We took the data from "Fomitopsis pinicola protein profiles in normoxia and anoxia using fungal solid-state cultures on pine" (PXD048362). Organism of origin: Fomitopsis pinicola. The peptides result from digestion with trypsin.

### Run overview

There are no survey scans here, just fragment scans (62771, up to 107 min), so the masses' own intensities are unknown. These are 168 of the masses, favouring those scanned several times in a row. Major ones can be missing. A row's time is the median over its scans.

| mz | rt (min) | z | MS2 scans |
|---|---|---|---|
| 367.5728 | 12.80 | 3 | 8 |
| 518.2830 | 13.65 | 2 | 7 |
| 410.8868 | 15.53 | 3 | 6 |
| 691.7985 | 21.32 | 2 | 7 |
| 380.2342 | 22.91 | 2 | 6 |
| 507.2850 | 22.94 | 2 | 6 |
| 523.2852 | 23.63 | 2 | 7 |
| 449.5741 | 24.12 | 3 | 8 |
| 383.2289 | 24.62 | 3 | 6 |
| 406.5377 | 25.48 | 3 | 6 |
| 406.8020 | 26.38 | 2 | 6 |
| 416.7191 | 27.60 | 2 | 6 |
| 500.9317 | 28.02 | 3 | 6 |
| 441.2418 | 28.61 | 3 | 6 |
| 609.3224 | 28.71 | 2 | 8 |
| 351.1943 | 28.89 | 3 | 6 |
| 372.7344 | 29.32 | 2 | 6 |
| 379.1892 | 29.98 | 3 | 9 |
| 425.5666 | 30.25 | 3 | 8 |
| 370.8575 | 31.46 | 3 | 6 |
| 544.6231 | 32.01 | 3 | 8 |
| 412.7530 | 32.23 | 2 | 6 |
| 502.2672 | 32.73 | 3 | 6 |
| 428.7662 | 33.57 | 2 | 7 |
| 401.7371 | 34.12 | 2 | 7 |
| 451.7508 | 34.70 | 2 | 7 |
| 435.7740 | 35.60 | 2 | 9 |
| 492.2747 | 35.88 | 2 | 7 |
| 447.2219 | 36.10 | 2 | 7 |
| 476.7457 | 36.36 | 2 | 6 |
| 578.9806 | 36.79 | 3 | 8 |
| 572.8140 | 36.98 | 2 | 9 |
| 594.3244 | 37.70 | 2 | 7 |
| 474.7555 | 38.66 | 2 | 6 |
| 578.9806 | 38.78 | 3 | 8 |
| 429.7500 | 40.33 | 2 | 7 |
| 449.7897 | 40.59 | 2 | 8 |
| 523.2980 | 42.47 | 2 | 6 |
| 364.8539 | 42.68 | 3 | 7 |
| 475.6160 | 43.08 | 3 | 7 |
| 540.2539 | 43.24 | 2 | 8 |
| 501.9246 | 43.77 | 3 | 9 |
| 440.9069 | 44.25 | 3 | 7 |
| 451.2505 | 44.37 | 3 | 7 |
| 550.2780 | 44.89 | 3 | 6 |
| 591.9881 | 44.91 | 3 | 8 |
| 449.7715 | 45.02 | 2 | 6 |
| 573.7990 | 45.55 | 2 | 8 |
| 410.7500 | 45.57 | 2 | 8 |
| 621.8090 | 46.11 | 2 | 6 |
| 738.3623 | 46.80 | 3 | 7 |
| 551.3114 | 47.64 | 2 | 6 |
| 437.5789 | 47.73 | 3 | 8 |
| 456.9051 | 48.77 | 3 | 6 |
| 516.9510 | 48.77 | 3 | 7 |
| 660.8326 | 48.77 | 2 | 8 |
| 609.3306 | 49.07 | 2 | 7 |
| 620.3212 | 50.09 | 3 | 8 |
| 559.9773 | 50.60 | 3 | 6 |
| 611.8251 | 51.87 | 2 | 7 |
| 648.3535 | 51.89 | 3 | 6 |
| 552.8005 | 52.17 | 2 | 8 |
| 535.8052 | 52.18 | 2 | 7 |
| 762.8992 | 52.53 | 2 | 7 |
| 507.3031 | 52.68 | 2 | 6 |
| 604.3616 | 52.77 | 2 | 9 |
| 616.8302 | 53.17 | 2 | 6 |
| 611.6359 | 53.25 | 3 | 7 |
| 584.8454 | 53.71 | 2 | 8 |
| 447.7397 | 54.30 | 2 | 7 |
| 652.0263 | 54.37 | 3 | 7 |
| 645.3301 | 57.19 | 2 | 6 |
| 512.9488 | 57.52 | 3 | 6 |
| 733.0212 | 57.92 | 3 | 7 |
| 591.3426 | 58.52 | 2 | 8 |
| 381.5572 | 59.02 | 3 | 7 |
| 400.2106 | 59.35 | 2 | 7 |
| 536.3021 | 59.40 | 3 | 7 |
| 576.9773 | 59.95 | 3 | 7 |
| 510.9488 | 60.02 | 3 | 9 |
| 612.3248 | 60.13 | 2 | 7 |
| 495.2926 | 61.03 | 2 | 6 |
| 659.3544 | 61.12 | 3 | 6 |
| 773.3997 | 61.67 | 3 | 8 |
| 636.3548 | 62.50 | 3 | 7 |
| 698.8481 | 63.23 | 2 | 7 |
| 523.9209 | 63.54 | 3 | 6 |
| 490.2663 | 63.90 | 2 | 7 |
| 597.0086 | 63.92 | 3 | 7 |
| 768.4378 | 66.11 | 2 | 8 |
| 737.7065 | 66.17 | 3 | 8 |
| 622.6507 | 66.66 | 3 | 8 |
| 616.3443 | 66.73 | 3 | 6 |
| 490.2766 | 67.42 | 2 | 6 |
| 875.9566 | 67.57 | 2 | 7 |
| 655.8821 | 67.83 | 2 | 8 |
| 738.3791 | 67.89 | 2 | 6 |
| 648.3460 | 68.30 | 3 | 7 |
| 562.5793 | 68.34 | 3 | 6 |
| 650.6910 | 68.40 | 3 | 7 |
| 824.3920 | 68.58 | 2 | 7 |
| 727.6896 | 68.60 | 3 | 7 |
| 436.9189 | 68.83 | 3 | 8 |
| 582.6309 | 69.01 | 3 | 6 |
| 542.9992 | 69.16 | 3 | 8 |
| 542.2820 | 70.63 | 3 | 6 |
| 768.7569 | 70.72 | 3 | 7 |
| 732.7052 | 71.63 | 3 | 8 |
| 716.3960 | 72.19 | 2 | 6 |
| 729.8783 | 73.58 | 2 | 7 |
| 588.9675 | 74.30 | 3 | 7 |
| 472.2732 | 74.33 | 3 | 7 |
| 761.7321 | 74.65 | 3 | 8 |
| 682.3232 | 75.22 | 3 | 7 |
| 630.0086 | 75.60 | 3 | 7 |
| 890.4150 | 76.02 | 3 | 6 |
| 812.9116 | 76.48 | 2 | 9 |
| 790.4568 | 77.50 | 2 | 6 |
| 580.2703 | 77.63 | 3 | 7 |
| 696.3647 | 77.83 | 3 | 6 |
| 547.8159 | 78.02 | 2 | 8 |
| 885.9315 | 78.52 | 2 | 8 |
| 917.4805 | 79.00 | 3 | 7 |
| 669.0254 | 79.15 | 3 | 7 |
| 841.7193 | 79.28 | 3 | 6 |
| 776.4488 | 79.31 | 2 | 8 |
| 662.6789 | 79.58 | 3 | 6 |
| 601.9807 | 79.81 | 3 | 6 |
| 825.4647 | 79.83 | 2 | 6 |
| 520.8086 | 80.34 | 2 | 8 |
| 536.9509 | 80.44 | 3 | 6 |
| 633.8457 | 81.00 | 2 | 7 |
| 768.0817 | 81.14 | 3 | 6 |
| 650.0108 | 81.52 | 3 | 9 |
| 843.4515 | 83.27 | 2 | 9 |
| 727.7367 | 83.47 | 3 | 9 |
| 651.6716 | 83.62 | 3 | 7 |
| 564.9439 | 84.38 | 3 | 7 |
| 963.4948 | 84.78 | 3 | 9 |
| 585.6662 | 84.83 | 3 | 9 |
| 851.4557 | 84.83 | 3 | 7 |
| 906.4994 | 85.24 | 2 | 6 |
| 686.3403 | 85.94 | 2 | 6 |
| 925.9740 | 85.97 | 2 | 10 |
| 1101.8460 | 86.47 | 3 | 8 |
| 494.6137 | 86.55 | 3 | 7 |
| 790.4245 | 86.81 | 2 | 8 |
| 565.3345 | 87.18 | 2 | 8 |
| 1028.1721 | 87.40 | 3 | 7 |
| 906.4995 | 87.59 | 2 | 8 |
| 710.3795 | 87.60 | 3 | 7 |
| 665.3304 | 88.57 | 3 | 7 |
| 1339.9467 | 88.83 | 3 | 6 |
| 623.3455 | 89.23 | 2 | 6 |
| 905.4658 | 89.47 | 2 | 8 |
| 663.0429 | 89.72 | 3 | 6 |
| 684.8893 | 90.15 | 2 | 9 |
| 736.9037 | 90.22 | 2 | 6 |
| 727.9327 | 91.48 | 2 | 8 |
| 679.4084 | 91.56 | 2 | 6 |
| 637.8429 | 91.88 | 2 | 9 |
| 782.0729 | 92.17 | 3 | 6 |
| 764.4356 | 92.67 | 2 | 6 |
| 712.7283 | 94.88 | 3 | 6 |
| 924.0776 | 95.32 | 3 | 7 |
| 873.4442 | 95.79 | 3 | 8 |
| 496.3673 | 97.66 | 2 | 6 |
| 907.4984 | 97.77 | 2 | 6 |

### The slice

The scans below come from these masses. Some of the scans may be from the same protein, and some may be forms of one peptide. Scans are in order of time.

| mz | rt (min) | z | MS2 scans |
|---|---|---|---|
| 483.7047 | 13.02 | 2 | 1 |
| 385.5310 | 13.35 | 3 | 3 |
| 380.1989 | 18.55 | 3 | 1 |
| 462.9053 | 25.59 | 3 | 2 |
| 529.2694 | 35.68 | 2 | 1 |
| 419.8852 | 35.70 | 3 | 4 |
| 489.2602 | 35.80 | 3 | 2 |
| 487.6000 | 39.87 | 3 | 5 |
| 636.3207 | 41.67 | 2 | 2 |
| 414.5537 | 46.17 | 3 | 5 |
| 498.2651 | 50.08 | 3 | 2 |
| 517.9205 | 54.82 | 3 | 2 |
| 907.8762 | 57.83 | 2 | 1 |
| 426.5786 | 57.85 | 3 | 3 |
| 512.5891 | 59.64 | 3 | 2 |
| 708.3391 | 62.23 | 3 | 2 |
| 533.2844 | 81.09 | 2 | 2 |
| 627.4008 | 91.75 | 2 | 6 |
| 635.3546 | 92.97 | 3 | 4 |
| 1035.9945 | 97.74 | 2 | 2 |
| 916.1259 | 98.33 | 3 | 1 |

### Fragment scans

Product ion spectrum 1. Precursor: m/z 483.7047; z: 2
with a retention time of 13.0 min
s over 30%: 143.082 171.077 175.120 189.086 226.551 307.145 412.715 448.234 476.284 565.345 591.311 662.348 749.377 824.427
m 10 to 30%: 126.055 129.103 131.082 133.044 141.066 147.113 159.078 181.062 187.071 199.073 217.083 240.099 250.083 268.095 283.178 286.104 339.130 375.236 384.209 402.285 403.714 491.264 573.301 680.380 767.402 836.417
What each peak is: 147.113 y1 +K | 307.145 y2 +C[+57.0215] | 491.264 y4 +AI | 187.071 b2 +AD | 129.103 y1-18 | 159.078 a2 | 133.044 imm(C(cam))
Hits:
  ADC[+57.0215]EAIC[+57.0215]K, 0.90
Probable second peptide in the scan: ESSADTSLR (2+, m/z 483.23): 175.120 y1 | 217.083 b2 | 375.236 y3 | 476.284 y4 | 591.311 y5 | 662.348 y6 | 749.377 y7

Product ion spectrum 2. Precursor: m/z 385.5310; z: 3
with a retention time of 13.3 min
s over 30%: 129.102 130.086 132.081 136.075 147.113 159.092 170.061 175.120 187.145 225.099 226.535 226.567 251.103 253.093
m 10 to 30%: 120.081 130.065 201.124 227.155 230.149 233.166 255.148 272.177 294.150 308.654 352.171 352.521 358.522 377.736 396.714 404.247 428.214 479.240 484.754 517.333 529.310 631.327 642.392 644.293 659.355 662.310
What each peak is: 147.113 y1 +K | 294.150 y2 +M[+15.9949] | 631.327 y5 +HSL | 428.214 y7^2 +SH | 484.754 y8^2 +I | 129.102 y1-18 | 130.086 y1-17 | 272.177 a2 | 159.092 imm(W)
Hits:
  WISHHSLM[+15.9949]K, 0.99

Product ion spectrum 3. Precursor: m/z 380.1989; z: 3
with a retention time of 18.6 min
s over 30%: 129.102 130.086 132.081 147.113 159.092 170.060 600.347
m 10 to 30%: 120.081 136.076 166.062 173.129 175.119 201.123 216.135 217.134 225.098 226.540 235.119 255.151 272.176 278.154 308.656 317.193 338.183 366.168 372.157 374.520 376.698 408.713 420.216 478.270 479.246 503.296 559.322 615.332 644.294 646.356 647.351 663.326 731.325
Against scan 2, this peptide measures about 16.00 Da lighter. The peaks in common include that scan's y1. Shifted by that mass, divided by the ion's charge: that scan's y2 to 278.154, y5 to 615.332, y7^2 to 420.216.
What each peak is: 147.113 y1 +K | 278.154 y2 +M | 478.270 y4 +SL | 615.332 y5 +H | 376.698 y6^2 +H | 420.216 y7^2 +S | 129.102 y1-18 | 130.086 y1-17 | 272.176 a2 | 374.520 prec-17^3 | 338.183 ISH internal | 159.092 imm(W)
Hits:
  WISHHSLMK, 0.99

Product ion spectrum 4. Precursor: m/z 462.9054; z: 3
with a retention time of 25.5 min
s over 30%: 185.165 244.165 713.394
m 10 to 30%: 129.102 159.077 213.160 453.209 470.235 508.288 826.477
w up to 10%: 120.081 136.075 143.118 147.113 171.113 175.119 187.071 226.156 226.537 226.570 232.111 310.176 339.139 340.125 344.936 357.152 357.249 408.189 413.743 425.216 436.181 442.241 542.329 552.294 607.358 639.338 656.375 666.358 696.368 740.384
What each peak is: 175.119 y1 +R | 508.288 y4 +GLY | 607.358 y5 +V | 136.075 imm(Y)
Hits:
  SGGKYEGTVGLYR, 0.90
Probable second peptide in the scan: VLGNGQLPK (2+, m/z 463.28): 147.113 y1 | 213.160 b2 | 244.165 y2 | 357.249 y3 | 542.329 y5 | 656.375 y6 | 713.394 y7 | 826.477 y8

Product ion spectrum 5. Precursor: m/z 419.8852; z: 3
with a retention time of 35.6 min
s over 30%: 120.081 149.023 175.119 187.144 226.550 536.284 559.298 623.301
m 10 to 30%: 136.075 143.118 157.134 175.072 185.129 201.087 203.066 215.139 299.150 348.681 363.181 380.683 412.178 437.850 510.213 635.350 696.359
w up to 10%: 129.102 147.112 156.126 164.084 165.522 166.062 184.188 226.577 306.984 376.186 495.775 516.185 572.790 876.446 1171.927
What each peak is: 175.119 y1 +R | 623.301 y5 | 380.683 y6^2 +H | 572.790 y10^2 | 185.129 b2 +LA | 635.350 b6 | 559.298 y5-64 | 696.359 y6-64 | 348.681 y6-64^2 | 157.134 a2 | 120.081 imm(F)
Hits:
  LAELAHGFPM[+15.9949]R, 0.99

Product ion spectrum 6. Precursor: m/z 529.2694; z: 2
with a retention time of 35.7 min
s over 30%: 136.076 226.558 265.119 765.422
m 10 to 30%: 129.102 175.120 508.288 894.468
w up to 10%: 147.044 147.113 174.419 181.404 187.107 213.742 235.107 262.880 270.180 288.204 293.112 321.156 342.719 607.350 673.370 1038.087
Against scan 4, the neutral mass is about 329.17 Da lighter. Recurring here: that scan's y1, y4 and y5.
What each peak is: 175.120 y1 +R | 508.288 y4 +GLY | 607.350 y5 +V | 765.422 y7 +GT | 894.468 y8 +E | 293.112 b2 +YE | 321.156 y2-17 | 265.119 a2 | 270.180 VGL internal | 136.076 imm(Y)
Hits:
  YEGTVGLYR, 0.99

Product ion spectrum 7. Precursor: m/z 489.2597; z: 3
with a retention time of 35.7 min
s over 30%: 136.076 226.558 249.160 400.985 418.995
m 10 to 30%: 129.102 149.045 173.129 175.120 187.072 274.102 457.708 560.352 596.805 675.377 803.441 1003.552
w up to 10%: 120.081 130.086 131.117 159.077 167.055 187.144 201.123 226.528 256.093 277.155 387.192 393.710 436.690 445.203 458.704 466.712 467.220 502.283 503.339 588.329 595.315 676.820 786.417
What each peak is: 175.120 y1 +R | 503.339 y4 +SLK | 560.352 y5 +G | 675.377 y6 +D | 803.441 y7 +Q | 1003.552 y9 +SL | 502.283 y9^2 | 595.315 y11^2 +GE | 277.155 b2 +YL | 786.417 y7-17 | 393.710 y7-17^2 | 445.203 b4-18 | 249.160 a2 | 159.077 GE-28 internal | 173.129 SL-28 internal | 187.072 GE internal | 201.123 SL internal | 256.093 GES-18 internal | 274.102 GES internal | 387.192 LGES internal | 136.076 imm(Y)
Hits:
  YLGESLQDGSLKR, 0.99

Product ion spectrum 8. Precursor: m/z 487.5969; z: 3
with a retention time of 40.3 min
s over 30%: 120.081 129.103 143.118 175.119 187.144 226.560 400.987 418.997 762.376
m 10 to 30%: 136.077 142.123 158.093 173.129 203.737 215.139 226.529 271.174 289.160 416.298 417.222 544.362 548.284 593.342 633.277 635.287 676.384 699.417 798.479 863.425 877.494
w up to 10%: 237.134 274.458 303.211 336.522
What each peak is: no assignments
Hits: no reliable match

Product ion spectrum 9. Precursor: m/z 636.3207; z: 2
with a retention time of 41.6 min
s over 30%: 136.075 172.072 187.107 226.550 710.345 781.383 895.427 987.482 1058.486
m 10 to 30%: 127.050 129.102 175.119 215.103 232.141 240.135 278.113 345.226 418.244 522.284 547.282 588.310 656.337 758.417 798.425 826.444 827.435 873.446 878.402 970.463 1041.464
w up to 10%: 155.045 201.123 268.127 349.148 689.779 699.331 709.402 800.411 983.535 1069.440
What each peak is: 175.119 y1 +R | 232.141 y2 +G | 345.226 y3 +L | 588.310 y5 +NE | 758.417 y7 +GI | 873.446 y8 +D | 987.482 y9 +N | 172.072 b2 +GN | 970.463 y9-17 | 155.045 b2-17 | 268.127 b3-17
Hits:
  GNINDGINELGR, 0.99
Probable second peptide in the scan: DVYNAYETAAR (2+, m/z 636.80): 215.103 b2 | 418.244 y4 | 547.282 y5 | 710.345 y6 | 781.383 y7 | 895.427 y8 | 1058.486 y9

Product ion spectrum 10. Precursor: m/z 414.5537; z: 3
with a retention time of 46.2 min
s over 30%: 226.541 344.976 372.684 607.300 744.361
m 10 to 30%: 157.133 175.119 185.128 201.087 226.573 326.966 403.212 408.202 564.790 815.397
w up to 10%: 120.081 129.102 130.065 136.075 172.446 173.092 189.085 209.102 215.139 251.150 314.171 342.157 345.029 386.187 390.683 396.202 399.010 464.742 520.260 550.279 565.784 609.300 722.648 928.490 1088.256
Compared with scan 5, this peptide measures about 15.99 Da lighter. Recurring here: that scan's b2 and y1. Moved by the same mass, divided by the ion's charge: scan 5's y5 to 607.300, y6^2 to 372.684.
What each peak is: 175.119 y1 +R | 403.212 y3 +PM | 550.279 y4 +F | 607.300 y5 +G | 744.361 y6 +H | 372.684 y6^2 | 815.397 y7 +A | 408.202 y7^2 | 464.742 y8^2 +L | 185.128 b2 +LA | 314.171 b3 +E | 386.187 y3-17 | 520.260 y9-18^2 | 157.133 a2 | 173.092 AE-28 internal | 201.087 AE internal | 209.102 AH internal | 342.157 HGF internal | 120.081 imm(F)
Hits:
  LAELAHGFPMR, 0.99

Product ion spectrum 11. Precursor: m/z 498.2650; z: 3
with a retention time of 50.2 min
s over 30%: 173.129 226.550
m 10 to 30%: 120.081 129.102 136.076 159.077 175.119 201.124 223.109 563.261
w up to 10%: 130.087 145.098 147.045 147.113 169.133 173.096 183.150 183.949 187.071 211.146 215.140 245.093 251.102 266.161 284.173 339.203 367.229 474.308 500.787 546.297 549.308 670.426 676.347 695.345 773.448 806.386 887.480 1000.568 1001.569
What each peak is: 175.119 y1 +R | 563.261 y5 | 676.347 y6 +I | 1000.568 y9 +PVK | 500.787 y9^2 | 251.102 b2 +SY | 223.109 a2 | 136.076 imm(Y) | 1001.569 y9 isotope
Hits:
  SYIEPVKIGEAMR, 0.90

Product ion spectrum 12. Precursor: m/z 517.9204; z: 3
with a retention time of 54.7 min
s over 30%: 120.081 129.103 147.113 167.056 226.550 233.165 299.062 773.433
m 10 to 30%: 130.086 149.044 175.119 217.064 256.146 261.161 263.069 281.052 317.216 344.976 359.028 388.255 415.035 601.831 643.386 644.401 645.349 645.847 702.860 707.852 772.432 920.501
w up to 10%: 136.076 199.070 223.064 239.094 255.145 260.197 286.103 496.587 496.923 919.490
What each peak is: 147.113 y1 +K | 260.197 y2 +L | 317.216 y3 +G | 388.255 y4 +A | 601.831 y11^2 | 645.349 y12^2 +S | 702.860 y13^2 +D | 263.069 b2 +M[+15.9949]D | 129.103 y1-18 | 130.086 y1-17 | 199.070 b2-64 | 286.103 b3-64 | 496.587 prec-64^3 | 120.081 imm(F) | 496.923 prec-64^3 isotope | 645.847 y12^2 isotope
Hits:
  M[+15.9949]DSPDRADFLAGLK, 0.99

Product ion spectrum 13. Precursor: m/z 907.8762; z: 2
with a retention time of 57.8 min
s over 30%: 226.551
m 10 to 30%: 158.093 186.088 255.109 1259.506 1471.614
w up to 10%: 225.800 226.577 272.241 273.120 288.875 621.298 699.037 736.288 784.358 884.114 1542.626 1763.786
What each peak is: 621.298 y5 | 784.358 y6 +Y | 1259.506 y9 +WC[+57.0215]E | 1471.614 y11 +PD | 736.288 y11^2 | 1542.626 y12 +A | 186.088 b2 +NA | 273.120 b3 +S | 255.109 b3-18 | 158.093 a2
Hits:
  NASAPDWC[+57.0215]EYYGPER, 0.90

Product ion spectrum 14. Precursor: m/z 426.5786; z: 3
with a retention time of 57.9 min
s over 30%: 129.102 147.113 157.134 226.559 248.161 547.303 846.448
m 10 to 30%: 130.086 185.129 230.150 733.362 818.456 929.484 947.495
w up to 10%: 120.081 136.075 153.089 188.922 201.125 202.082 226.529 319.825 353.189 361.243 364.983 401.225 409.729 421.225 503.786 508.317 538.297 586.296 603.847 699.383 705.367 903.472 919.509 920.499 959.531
What each peak is: 147.113 y1 +K | 248.161 y2 +T | 361.243 y3 +L | 508.317 y4 +F | 503.786 y8^2 | 547.303 y9^2 +S | 603.847 y10^2 +L | 185.129 b2 +AL | 129.102 y1-18 | 130.086 y1-17 | 230.150 y2-18 | 538.297 y9-18^2 | 157.134 a2 | 201.125 LS internal | 202.082 SN internal | 120.081 imm(F)
Hits:
  ALSNLRDFLTK, 0.99

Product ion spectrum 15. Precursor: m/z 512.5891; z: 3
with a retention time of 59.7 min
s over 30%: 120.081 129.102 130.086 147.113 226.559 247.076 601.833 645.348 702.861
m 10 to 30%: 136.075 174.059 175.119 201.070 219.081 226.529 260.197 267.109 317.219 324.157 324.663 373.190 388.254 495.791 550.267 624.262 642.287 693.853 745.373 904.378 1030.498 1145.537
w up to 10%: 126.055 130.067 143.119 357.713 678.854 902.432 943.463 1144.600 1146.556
Against scan 12, the neutral mass is about 15.99 Da lighter. Recurring here: scan 12's y1, y2, y3, y4, y11^2, y12^2 and y13^2. Moved by the same mass: that scan's b2 to 247.076.
What each peak is: 147.113 y1 +K | 260.197 y2 +L | 317.219 y3 +G | 388.254 y4 +A | 495.791 y9^2 | 601.833 y11^2 +PD | 645.348 y12^2 +S | 702.861 y13^2 +D | 247.076 b2 +MD | 129.102 y1-18 | 130.086 y1-17 | 693.853 y13-18^2 | 219.081 a2 | 120.081 imm(F)
Hits:
  MDSPDRADFLAGLK, 0.99

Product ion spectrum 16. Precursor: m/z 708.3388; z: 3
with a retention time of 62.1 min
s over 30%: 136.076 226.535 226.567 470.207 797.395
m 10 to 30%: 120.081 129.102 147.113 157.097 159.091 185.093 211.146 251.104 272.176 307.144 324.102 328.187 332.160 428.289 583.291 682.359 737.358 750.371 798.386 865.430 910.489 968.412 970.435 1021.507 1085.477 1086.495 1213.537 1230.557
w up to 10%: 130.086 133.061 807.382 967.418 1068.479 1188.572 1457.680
What each peak is: 147.113 y1 +K | 307.144 y2 +C[+57.0215] | 470.207 y3 +Y | 583.291 y4 +L | 682.359 y5 +V | 797.395 y6 +D | 750.371 b7 | 807.382 b8 +G | 1085.477 b10 +YD | 1213.537 b11 +Q | 129.102 y1-18 | 130.086 y1-17 | 1021.507 y8-17 | 272.176 a2 | 324.102 YC[+57.0215] internal | 328.187 IDV internal | 136.076 imm(Y) | 159.091 imm(W)
Hits:
  WIAHNGAGYDQIDVLYC[+57.0215]K, 0.99

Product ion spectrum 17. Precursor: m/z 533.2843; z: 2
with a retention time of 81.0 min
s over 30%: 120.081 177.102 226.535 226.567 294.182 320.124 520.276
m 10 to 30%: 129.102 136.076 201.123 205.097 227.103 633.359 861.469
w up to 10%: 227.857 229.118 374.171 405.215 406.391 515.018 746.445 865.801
What each peak is: 294.182 y2 +FK | 520.276 y4 +PE | 633.359 y5 +I | 746.445 y6 +I | 861.469 y7 +D | 205.097 b2 +GF | 320.124 b3 +D | 129.102 y1-18 | 405.215 y3-18 | 177.102 a2 | 201.123 DI-28 internal | 227.103 PE internal | 229.118 DI internal | 374.171 PEF internal | 120.081 imm(F)
Hits:
  GFDIIPEFK, 0.99

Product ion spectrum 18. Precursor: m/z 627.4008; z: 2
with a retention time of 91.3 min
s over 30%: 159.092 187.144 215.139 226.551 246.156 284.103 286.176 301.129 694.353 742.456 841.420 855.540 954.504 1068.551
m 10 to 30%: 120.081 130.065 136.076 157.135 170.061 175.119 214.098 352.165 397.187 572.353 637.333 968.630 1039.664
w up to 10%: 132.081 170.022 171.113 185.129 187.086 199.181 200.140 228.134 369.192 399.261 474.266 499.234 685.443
What each peak is: 175.119 y1 +R | 572.353 y6 | 685.443 y7 +L | 742.456 y8 +G | 855.540 y9 +L | 968.630 y10 +I | 1039.664 y11 +A | 215.139 b2 +TL | 286.176 b3 +A | 399.261 b4 +I | 187.144 a2 | 228.134 GLG internal
Hits:
  TLAILGLGGIGLR, 0.99
Probable second peptide in the scan: WNLFGYIDAR (2+, m/z 627.82): 246.156 y2 | 301.129 b2 | 474.266 y4 | 637.333 y5 | 694.353 y6 | 841.420 y7 | 954.504 y8 | 1068.551 y9

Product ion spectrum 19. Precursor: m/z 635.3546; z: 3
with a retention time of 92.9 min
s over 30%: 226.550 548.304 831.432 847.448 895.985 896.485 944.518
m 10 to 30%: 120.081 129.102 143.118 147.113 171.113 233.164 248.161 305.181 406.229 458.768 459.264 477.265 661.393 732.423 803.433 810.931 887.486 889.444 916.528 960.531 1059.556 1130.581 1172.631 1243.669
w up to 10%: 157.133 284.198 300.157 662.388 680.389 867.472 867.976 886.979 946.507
What each peak is: 147.113 y1 +K | 248.161 y2 +T | 305.181 y3 +G | 406.229 y4 +T | 477.265 y5 +A | 548.304 y6 +A | 661.393 y7 +L | 732.423 y8 +A | 847.448 y9 +D | 960.531 y10 +I | 810.931 y15^2 | 867.472 y16^2 +L | 895.985 y17^2 +G | 171.113 b2 +IG | 284.198 b3 +L | 831.432 b7 | 944.518 b8 +I | 1172.631 b10 +ID | 1243.669 b11 +A | 129.102 y1-18 | 886.979 y17-18^2 | 143.118 a2 | 916.528 a8 | 300.157 IDA internal | 120.081 imm(F) | 867.976 y16^2 isotope | 887.486 y17-18^2 isotope | 896.485 y17^2 isotope
Hits:
  IGLFDREIIDALAATGTK, 0.99

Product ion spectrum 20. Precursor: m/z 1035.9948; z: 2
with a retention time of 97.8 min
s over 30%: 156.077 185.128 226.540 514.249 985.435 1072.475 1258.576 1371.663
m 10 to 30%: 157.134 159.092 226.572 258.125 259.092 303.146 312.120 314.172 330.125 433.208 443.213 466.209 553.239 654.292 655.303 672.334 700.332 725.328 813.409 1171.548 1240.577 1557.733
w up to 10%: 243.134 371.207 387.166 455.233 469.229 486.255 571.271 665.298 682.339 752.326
What each peak is: 156.077 y1 +H | 303.146 y2 +F | 466.209 y3 +Y | 553.239 y4 +S | 654.292 y5 +T | 725.328 y6 +A | 985.435 y8 +PY | 1072.475 y9 +S | 1171.548 y10 +V | 1258.576 y11 +S | 1371.663 y12 +L | 1557.733 y13 +W | 185.128 b2 +AL | 314.172 b3 +E | 443.213 b4 +E | 514.249 b5 +A | 700.332 b6 +W | 813.409 b7 +L | 1240.577 y11-18 | 157.134 a2 | 486.255 a5 | 672.334 a6 | 243.134 LE internal | 258.125 AW internal | 259.092 EE internal | 371.207 AWL internal | 387.166 EAW internal | 433.208 PYAT internal | 159.092 imm(W)
Hits:
  ALEEAWLSVSPYATSYFH, 0.99

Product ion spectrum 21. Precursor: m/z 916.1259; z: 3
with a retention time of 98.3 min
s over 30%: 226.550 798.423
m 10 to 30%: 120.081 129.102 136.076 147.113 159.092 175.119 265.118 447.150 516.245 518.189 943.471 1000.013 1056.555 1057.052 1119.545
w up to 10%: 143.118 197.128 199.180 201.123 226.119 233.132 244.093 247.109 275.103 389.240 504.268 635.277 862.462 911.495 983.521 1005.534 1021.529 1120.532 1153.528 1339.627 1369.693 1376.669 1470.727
What each peak is: 147.113 y1 +K | 389.240 y3 +LE | 504.268 y4 +D | 1119.545 y9 | 1369.693 y11 +HI | 1470.727 y12 +T | 943.471 y17^2 | 1000.013 y18^2 +I | 1056.555 y19^2 +I | 129.102 y1-18 | 275.103 b2-18 | 447.150 b4-18 | 518.189 b5-18 | 265.118 a2 | 244.093 GDA internal | 136.076 imm(Y) | 1057.052 y19^2 isotope
Hits:
  EYGDAVIIGASSLTHIEQNMIDLEK, 0.90

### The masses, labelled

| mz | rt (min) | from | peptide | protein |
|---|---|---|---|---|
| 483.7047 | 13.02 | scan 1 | ADC[+57.0215]EAIC[+57.0215]K | homocitrate synthase (S8E9N9) |
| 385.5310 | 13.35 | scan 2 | WISHHSLM[+15.9949]K | NADP-dependent oxidoreductase domain-containing protein (S8FCD8) |
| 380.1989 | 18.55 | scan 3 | WISHHSLMK | NADP-dependent oxidoreductase domain-containing protein (S8FCD8) |
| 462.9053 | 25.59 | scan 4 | SGGKYEGTVGLYR | 2-hydroxyacid dehydrogenase (S8DML3) |
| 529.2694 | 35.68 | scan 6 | YEGTVGLYR | 2-hydroxyacid dehydrogenase (S8DML3) |
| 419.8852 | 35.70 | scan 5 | LAELAHGFPM[+15.9949]R | 2-hydroxyacid dehydrogenase (S8DML3) |
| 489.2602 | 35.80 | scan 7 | YLGESLQDGSLKR | Enoyl reductase (ER) domain-containing protein (S8EDX8) |
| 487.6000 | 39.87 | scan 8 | unlabelled | - |
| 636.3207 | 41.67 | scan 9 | GNINDGINELGR | BHLH domain-containing protein (S8EYB1) |
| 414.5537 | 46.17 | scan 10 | LAELAHGFPMR | 2-hydroxyacid dehydrogenase (S8DML3) |
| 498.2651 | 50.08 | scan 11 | SYIEPVKIGEAMR | Enoyl reductase (ER) domain-containing protein (S8EDX8) |
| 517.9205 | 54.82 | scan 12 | M[+15.9949]DSPDRADFLAGLK | 2-hydroxyacid dehydrogenase (S8DML3) |
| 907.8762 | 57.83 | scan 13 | NASAPDWC[+57.0215]EYYGPER | 2-hydroxyacid dehydrogenase (S8DML3) |
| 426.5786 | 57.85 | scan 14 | ALSNLRDFLTK | 2-hydroxyacid dehydrogenase (S8DML3) |
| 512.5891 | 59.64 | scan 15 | MDSPDRADFLAGLK | 2-hydroxyacid dehydrogenase (S8DML3) |
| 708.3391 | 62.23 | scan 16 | WIAHNGAGYDQIDVLYC[+57.0215]K | 2-hydroxyacid dehydrogenase (S8DML3) |
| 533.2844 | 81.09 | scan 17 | GFDIIPEFK | 2-hydroxyacid dehydrogenase (S8DML3) |
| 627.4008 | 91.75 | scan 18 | TLAILGLGGIGLR | 2-hydroxyacid dehydrogenase (S8DML3) |
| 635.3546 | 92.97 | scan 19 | IGLFDREIIDALAATGTK | 2-hydroxyacid dehydrogenase (S8DML3) |
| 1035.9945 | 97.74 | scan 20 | ALEEAWLSVSPYATSYFH | NADP-dependent oxidoreductase domain-containing protein (S8FCD8) |
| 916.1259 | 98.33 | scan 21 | EYGDAVIIGASSLTHIEQNMIDLEK | NADP-dependent oxidoreductase domain-containing protein (S8FCD8) |

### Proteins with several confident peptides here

- Scans 2, 3, 20 and 21: 3 peptides of NADP-dependent oxidoreductase domain-containing protein (FOMPIDRAFT_1124669, S8FCD8, Fomitopsis schrenkii). These scans cover residues 279-287, 289-313 and 323-340 of its 340 residues.
- Scans 4, 5, 6, 10, 12, 13, 14, 15, 16, 17, 18 and 19: 10 peptides of 2-hydroxyacid dehydrogenase (FOMPIDRAFT_1026385, S8DML3, Fomitopsis schrenkii). These scans cover residues 30-56, 64-99, 159-182, 191-205, 312-322 and 325-333 of its 333 residues.
- Scans 7 and 11: 2 peptides of Enoyl reductase (ER) domain-containing protein (FOMPIDRAFT_1023311, S8EDX8, Fomitopsis schrenkii). These scans cover residues 62-74 and 291-303 of its 342 residues.